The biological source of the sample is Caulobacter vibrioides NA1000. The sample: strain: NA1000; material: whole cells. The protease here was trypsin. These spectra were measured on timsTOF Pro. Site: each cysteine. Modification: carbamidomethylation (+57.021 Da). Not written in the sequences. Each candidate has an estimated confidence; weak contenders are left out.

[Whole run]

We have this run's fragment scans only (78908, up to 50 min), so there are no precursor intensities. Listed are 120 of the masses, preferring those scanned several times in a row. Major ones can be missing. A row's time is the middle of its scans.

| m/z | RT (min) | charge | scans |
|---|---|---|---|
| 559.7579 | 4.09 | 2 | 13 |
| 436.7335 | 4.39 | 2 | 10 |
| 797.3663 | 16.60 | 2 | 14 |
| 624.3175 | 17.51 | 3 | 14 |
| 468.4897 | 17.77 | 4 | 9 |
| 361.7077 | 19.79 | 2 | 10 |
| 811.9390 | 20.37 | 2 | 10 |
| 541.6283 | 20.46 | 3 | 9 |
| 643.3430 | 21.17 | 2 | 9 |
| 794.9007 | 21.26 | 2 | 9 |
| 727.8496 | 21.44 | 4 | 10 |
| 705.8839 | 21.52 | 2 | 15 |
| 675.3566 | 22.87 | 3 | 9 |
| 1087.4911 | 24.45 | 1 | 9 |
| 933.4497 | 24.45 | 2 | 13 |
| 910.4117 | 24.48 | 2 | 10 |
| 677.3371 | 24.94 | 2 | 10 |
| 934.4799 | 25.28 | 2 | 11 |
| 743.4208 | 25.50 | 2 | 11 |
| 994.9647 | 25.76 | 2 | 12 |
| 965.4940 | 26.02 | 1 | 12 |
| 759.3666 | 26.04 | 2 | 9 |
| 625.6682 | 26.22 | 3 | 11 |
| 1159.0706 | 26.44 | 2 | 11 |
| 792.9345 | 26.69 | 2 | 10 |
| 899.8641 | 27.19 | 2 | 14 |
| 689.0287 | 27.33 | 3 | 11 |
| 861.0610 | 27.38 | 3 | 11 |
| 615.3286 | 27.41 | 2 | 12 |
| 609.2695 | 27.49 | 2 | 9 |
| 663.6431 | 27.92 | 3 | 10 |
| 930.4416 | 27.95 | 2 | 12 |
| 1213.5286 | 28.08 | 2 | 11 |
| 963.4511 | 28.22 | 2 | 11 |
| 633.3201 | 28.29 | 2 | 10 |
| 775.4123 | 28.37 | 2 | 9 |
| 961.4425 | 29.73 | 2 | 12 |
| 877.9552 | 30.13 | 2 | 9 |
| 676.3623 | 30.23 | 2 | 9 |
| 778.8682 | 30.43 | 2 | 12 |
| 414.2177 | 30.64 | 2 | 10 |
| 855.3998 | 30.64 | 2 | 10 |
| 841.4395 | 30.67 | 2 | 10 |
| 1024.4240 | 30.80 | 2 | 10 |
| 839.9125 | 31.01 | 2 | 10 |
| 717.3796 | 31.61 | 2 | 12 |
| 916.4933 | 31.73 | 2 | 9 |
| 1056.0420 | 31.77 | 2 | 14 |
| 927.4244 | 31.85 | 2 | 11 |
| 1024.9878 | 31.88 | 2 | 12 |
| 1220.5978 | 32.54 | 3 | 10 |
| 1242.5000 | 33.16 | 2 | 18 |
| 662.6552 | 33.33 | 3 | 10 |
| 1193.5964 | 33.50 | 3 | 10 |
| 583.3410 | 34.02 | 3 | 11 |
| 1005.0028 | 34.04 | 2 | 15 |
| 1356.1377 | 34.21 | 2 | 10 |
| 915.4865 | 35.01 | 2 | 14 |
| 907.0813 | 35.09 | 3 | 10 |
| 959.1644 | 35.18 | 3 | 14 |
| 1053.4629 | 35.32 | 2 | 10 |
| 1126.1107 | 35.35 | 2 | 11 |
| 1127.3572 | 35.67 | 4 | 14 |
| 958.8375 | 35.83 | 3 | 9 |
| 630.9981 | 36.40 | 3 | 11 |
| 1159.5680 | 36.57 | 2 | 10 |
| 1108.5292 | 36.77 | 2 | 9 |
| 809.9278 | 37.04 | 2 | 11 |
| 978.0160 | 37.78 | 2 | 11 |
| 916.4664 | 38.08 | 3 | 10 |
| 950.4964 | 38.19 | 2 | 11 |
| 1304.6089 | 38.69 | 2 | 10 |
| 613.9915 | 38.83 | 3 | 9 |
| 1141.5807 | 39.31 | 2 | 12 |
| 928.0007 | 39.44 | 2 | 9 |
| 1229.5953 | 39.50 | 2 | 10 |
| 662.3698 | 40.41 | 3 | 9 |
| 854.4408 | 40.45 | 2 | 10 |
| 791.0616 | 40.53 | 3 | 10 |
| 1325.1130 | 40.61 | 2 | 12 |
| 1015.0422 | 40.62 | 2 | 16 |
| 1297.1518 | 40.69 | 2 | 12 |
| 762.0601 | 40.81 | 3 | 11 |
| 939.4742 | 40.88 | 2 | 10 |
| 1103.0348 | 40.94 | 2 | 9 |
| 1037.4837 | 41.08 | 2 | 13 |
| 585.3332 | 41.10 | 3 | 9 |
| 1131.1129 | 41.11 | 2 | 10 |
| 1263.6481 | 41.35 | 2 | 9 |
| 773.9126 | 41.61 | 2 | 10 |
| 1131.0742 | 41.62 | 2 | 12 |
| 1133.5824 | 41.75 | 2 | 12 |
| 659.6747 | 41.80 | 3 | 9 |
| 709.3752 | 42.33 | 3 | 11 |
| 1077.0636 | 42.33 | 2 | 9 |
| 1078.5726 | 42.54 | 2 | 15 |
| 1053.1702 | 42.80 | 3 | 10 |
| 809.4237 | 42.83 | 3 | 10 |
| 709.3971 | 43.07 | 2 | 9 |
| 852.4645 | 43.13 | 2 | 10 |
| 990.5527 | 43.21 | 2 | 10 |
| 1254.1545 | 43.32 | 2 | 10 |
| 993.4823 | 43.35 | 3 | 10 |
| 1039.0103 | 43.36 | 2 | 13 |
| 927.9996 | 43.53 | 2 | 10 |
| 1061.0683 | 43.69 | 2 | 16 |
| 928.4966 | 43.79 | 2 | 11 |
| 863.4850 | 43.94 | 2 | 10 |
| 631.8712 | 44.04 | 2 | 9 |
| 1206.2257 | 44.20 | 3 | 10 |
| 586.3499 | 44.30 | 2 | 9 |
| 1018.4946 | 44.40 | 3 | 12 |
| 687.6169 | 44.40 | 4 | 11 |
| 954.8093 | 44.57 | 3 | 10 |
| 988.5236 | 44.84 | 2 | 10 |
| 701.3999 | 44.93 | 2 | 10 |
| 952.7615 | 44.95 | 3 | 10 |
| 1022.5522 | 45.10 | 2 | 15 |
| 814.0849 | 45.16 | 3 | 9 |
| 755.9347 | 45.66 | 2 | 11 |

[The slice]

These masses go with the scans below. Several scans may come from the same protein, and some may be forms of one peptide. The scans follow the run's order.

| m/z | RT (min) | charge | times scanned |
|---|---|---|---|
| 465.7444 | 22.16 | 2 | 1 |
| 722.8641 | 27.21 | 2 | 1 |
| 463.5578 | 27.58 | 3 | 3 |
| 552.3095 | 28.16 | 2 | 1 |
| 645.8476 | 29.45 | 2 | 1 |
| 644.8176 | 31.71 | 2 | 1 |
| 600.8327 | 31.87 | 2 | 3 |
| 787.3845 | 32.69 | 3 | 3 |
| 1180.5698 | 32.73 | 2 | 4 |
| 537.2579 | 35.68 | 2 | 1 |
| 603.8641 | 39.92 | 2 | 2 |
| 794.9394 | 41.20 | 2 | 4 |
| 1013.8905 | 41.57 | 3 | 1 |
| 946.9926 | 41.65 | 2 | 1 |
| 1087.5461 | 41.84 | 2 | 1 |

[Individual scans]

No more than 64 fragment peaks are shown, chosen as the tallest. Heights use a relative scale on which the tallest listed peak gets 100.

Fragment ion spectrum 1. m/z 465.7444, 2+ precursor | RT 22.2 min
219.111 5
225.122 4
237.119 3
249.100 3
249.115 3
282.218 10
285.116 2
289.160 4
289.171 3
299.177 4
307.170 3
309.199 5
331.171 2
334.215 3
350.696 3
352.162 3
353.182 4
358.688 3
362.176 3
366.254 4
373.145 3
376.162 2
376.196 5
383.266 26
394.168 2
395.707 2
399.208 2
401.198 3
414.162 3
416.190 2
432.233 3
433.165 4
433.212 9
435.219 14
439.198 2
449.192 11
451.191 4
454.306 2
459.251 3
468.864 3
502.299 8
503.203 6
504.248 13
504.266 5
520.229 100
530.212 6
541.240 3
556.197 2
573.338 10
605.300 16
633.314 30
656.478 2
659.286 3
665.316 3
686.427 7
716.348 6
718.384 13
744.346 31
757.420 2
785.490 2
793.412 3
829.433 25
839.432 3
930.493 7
Best candidate: TLT[Dehydrated]IACNR
Confidence: fairly confident, 90%
Peak assignments: 289.160 y2, 449.192 y3, 520.229 y4, 633.314 y5, 716.348 y6, 829.433 y7, 503.203 y4-NH3

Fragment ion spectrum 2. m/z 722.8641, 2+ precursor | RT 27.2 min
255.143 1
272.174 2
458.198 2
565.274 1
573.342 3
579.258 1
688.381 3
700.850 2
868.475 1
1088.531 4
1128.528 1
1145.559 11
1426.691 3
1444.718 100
Best candidate: WIGPSTDDEIRR
Confidence: fairly confident, 90%
Peak assignments: 573.342 y4, 688.381 y5, 1088.531 y9, 1145.559 y10, 1128.528 y10-NH3, 272.174 a2, 1444.718 precursor

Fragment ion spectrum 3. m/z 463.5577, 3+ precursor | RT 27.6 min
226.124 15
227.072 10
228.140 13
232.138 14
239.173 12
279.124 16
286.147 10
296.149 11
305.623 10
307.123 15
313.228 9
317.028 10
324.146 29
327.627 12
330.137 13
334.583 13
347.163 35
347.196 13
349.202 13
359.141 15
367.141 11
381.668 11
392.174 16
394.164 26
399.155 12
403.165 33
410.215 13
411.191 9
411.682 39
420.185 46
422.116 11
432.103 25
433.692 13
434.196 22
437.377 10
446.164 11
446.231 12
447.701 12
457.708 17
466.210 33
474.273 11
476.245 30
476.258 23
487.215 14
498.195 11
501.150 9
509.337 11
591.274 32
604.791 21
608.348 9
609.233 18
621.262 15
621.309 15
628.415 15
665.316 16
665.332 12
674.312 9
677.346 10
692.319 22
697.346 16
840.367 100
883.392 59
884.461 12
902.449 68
Best candidate: YWHPLTDETAR
Confidence: fairly confident, 90%
Peak assignments: 476.245 y4, 591.274 y5, 692.319 y6, 902.449 y8, 487.215 b3, 697.346 b5, 674.312 y6-H2O, 604.791 y10-NH3++

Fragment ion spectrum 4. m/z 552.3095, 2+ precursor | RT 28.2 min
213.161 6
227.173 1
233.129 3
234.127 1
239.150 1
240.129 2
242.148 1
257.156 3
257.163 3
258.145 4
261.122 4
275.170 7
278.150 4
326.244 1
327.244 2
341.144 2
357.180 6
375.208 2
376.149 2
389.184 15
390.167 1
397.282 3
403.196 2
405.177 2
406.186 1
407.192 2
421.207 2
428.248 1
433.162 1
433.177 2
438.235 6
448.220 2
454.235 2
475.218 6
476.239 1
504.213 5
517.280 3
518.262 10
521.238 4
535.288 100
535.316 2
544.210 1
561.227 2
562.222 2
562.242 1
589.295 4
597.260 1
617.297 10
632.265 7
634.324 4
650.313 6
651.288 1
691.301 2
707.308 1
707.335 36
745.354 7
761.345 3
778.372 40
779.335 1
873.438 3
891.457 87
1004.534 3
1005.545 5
Best candidate: VILAGDPYQK
Confidence: confident, 99%
Peak assignments: 275.170 y2, 438.235 y3, 535.288 y4, 650.313 y5, 707.335 y6, 778.372 y7, 891.457 y8, 1004.534 y9, 213.161 b2, 326.244 b3, 397.282 b4, 258.145 y2-NH3, 421.207 y3-NH3, 517.280 y4-H2O, 518.262 y4-NH3, 761.345 y7-NH3, 873.438 y8-H2O, 233.129 int PY-CO, 242.148 int LAG, 261.122 int PY, 341.144 int AGDP, 376.149 int DPY, 389.184 int PYQ

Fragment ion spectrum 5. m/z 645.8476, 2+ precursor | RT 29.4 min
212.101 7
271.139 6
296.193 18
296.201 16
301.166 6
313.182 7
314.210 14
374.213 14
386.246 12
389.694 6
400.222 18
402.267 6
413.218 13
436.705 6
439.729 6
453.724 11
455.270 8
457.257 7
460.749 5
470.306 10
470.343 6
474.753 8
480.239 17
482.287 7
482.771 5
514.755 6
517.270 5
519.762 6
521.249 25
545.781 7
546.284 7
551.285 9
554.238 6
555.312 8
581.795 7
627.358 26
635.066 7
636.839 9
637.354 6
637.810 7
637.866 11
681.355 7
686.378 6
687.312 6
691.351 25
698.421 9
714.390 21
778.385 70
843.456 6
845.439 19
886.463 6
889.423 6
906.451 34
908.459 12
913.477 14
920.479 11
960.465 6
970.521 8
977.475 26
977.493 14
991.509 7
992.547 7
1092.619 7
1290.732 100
Best candidate: LSLAQSGLM[Oxidation]QAR
Confidence: confident, 99%
Peak assignments: 374.213 y3, 521.249 y4, 691.351 y6, 778.385 y7, 389.694 y7++, 906.451 y8, 453.724 y8++, 977.475 y9, 545.781 y10++, 314.210 b3, 627.358 y6-CH4SO, 714.390 y7-CH4SO, 889.423 y8-NH3, 913.477 y9-CH4SO, 960.465 y9-NH3, 480.239 y9-H2O++, 296.201 b3-H2O, 636.839 precursor-H2O++, 546.284 y10++ isotope

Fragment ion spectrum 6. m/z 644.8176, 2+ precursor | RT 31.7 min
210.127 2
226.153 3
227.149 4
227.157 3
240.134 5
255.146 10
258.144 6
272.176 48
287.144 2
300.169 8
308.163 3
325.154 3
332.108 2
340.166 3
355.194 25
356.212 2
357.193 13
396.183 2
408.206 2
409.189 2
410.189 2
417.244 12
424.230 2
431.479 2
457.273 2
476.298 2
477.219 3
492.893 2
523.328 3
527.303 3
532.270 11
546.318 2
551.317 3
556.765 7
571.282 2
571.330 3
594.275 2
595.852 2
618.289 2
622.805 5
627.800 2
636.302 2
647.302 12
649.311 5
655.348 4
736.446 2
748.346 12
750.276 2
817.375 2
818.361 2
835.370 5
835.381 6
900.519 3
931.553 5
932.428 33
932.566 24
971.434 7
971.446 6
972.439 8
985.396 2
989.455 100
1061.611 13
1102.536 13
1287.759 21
Against scan 2, the neutral mass is about 156.09 Da lighter. Moved by the same mass: that scan's y4 to 417.244 (y3 here), y9 to 932.428 (y8 here), y10 to 989.455 (y9 here).
Best candidate: WIGPSTDDEIR
Confidence: fairly confident, 90%
Peak assignments: 417.244 y3, 532.270 y4, 647.302 y5, 748.346 y6, 835.381 y7, 932.428 y8, 989.455 y9, 1102.536 y10, 300.169 b2, 357.193 b3, 817.375 y7-H2O, 818.361 y7-NH3, 409.189 y7-H2O++, 971.446 y9-H2O, 972.439 y9-NH3, 272.176 a2, 636.302 precursor-NH3++, 332.108 int TDD, 355.194 int IGPS

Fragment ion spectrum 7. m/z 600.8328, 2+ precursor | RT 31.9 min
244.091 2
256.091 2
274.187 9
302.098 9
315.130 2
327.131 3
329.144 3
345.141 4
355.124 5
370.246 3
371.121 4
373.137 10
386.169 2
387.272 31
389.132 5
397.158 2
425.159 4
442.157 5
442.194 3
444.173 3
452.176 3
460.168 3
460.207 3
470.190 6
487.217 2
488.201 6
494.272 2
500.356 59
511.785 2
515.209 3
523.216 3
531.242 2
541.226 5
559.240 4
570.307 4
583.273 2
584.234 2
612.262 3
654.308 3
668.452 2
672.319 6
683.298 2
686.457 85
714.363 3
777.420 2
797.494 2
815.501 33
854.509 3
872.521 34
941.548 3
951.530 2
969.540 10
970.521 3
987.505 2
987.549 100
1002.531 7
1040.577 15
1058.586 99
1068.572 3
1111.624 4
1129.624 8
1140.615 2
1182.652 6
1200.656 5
Best candidate: no confident match

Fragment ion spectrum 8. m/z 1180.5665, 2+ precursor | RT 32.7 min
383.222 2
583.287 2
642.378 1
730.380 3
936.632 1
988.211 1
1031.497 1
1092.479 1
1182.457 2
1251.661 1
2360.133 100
Best candidate: GSGVQTTVGCYPTEGGLIEAHAR
Confidence: tentative, 60%
Other candidates: anything else (tentative, 40%)
Peak assignments: 383.222 y3, 583.287 y5, 730.380 b8, 1092.479 b11-H2O, 2360.133 precursor

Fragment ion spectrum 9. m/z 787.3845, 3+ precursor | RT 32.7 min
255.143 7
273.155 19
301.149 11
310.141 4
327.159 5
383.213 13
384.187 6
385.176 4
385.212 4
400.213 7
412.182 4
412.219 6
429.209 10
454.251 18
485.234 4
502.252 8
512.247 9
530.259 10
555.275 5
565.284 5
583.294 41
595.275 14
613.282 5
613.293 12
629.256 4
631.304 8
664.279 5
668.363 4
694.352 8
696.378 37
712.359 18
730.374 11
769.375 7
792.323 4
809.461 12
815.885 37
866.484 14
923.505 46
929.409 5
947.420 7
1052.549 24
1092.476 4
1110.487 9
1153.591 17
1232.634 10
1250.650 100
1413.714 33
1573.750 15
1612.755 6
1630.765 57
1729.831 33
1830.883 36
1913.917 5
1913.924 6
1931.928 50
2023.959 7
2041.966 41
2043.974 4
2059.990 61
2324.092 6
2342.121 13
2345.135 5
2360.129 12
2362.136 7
Best candidate: GSGVQTTVGCYPTEGGLIEAHAR
Confidence: confident, 99%
Peak assignments: 383.213 y3, 454.251 y4, 583.294 y5, 696.378 y6, 809.461 y7, 866.484 y8, 923.505 y9, 1052.549 y10, 1153.591 y11, 1250.650 y12, 1413.714 y13, 1573.750 y14, 1630.765 y15, 815.885 y15++, 1729.831 y16, 1830.883 y17, 1931.928 y18, 2059.990 y19, 301.149 b4, 429.209 b5, 530.259 b6, 631.304 b7, 730.374 b8, 947.420 b10, 1110.487 b11, 565.284 y5-H2O, 1232.634 y12-H2O, 1612.755 y15-H2O, 1913.917 y18-H2O, 2041.966 y19-H2O, 412.182 b5-NH3, 512.247 b6-H2O, 613.293 b7-H2O, 712.359 b8-H2O, 929.409 b10-H2O, 1092.476 b11-H2O, 273.155 a4, 2360.129 precursor, 555.275 int PTEGGL

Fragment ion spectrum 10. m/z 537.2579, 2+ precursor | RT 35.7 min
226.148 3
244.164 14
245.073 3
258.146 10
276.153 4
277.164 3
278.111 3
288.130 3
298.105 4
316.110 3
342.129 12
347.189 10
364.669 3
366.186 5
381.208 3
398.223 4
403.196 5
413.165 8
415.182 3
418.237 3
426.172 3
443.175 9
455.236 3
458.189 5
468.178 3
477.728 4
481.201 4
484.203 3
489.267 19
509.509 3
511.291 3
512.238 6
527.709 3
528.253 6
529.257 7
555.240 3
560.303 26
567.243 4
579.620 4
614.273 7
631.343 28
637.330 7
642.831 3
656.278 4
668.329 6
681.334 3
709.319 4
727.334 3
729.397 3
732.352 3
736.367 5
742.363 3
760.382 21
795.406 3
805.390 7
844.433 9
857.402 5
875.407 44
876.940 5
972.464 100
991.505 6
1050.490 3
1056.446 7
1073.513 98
Best candidate: not identified

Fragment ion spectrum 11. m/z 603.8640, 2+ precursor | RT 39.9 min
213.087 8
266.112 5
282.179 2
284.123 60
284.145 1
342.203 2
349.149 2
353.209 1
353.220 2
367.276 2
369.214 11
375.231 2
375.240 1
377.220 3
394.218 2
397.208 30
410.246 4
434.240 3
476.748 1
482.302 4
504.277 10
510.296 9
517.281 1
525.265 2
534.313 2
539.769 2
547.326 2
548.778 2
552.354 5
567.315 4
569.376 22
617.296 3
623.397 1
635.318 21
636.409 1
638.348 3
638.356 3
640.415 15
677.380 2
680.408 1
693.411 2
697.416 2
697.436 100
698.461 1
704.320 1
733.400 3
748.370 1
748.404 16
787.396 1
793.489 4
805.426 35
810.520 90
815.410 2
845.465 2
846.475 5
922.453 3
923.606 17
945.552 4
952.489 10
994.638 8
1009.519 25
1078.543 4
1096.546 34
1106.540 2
Best candidate: DPAIIGAPALIR
Confidence: confident, 99%
Peak assignments: 569.376 y5, 640.415 y6, 697.436 y7, 810.520 y8, 923.606 y9, 994.638 y10, 213.087 b2, 284.123 b3, 397.208 b4, 510.296 b5, 567.315 b6, 638.348 b7, 552.354 y5-NH3, 680.408 y7-NH3, 793.489 y8-NH3, 266.112 b3-H2O, 369.214 a4, 282.179 int PAI, 353.220 int APAL

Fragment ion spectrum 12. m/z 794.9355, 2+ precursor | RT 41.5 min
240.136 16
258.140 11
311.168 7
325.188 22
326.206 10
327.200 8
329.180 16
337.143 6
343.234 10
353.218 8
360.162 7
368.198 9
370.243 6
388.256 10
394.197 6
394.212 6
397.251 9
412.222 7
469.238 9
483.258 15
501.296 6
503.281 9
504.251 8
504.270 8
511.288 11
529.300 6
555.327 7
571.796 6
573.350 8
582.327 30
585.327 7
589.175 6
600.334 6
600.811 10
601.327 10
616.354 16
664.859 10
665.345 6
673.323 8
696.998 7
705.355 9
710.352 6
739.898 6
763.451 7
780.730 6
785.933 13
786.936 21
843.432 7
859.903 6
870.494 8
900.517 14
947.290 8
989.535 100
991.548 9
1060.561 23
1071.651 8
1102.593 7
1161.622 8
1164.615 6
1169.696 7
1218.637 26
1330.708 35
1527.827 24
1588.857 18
Best candidate: VSALGTAPEFIDGLAK
Confidence: confident, 99%
Peak assignments: 388.256 y4, 503.281 y5, 616.354 y6, 989.535 y9, 1060.561 y10, 1161.622 y11, 1218.637 y12, 258.140 b3, 529.300 b6, 600.334 b7, 370.243 y4-H2O, 600.811 y12-H2O++, 240.136 b3-H2O, 353.218 b4-H2O, 511.288 b6-H2O, 582.327 b7-H2O, 785.933 precursor-H2O++, 1588.857 precursor, 329.180 int SALG

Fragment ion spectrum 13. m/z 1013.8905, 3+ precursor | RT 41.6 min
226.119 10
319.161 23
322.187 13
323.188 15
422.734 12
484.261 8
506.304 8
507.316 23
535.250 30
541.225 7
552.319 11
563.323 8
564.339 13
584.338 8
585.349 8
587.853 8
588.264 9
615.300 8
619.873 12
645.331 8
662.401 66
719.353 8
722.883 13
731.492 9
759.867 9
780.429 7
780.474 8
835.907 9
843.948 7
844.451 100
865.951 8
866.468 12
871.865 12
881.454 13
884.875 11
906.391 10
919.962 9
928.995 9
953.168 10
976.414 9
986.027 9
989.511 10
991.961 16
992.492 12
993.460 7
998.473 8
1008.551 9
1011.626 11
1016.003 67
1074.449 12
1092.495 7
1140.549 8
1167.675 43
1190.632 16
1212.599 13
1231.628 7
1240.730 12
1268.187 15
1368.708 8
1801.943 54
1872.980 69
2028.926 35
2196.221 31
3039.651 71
Best candidate: IAHALGVPAGASKDEIEAAAPLIPIVTSGDR
Confidence: fairly confident, 90%
Peak assignments: 535.250 y5, 844.451 y8, 422.734 y8++, 1167.675 y11, 584.338 y11++, 322.187 b3, 506.304 b5, 563.323 b6, 662.401 b7, 865.951 b18++, 1801.943 b19, 1872.980 b20, 2196.221 b23, 989.511 y19-NH3++, 3039.651 precursor, 226.119 int PAG

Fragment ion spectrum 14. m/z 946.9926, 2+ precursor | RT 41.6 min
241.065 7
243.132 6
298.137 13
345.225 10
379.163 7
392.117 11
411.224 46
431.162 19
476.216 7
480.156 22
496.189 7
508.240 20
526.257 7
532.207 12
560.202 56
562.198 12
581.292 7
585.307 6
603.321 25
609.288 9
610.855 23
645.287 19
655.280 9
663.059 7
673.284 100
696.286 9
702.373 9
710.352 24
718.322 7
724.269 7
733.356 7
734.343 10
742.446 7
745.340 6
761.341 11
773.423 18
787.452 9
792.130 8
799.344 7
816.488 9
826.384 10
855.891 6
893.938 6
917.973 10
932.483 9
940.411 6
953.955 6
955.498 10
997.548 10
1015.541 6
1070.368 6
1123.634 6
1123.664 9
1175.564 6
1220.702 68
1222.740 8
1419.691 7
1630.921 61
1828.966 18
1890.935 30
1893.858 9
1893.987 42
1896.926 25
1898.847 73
Best candidate: DM[Oxidation]PAELPPGLVLAATPER
Confidence: fairly confident, 90%
Peak assignments: 1123.634 y11, 1220.702 y12, 610.855 y12++, 1630.921 y16, 431.162 b4, 560.202 b5, 673.284 b6, 609.288 b6-CH4SO, 655.280 b6-H2O, 532.207 a5, 411.224 int PAEL

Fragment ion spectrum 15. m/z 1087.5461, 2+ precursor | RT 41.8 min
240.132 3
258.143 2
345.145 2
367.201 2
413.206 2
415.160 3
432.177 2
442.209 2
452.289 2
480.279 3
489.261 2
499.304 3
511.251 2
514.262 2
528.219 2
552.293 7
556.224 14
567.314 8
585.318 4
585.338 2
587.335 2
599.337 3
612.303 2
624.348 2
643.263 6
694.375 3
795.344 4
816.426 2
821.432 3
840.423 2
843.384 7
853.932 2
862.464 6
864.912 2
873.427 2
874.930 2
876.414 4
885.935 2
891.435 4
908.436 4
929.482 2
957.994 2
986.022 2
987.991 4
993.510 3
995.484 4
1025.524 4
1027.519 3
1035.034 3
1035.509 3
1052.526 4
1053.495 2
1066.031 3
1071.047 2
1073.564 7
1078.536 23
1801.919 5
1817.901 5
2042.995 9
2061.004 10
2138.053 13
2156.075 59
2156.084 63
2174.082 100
Best candidate: unknown

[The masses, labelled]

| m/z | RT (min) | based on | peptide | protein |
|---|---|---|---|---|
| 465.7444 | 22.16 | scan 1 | TLT[Dehydrated]IACNR | DUF2948 domain-containing protein (A0A0H3CAM6) |
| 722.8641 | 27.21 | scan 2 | WIGPSTDDEIRR | hemH |
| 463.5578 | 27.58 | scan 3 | YWHPLTDETAR | hemH |
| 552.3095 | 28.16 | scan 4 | VILAGDPYQK | hemH |
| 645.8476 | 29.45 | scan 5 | LSLAQSGLM[Oxidation]QAR | hemC |
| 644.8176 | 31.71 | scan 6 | WIGPSTDDEIR | hemH |
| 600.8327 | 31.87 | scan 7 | unlabelled | - |
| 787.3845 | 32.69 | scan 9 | GSGVQTTVGCYPTEGGLIEAHAR | hemH |
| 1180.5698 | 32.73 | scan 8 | GSGVQTTVGCYPTEGGLIEAHAR (uncertain) | hemH, if the peptide is right |
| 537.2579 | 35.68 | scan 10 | unlabelled | - |
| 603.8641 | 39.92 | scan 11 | DPAIIGAPALIR | hemH |
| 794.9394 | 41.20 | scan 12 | VSALGTAPEFIDGLAK | hemH |
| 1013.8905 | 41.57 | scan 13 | IAHALGVPAGASKDEIEAAAPLIPIVTSGDR | hemC |
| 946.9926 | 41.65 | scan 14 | DM[Oxidation]PAELPPGLVLAATPER | hemC |
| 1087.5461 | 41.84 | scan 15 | unlabelled | - |

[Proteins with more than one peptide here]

- Scans 2, 3, 4, 6, 9, 11 and 12: 7 peptides of Ferrochelatase (hemH, B8GW40). These scans cover residues 31-42, 102-112, 149-171, 199-208, 240-251 and 296-311 of its 347 residues. Scan 8 may belong here too.
- Scans 5, 13 and 14: 3 peptides of Porphobilinogen deaminase (hemC, B8GXG1). These scans cover residues 16-58 and 95-112 of its 322 residues.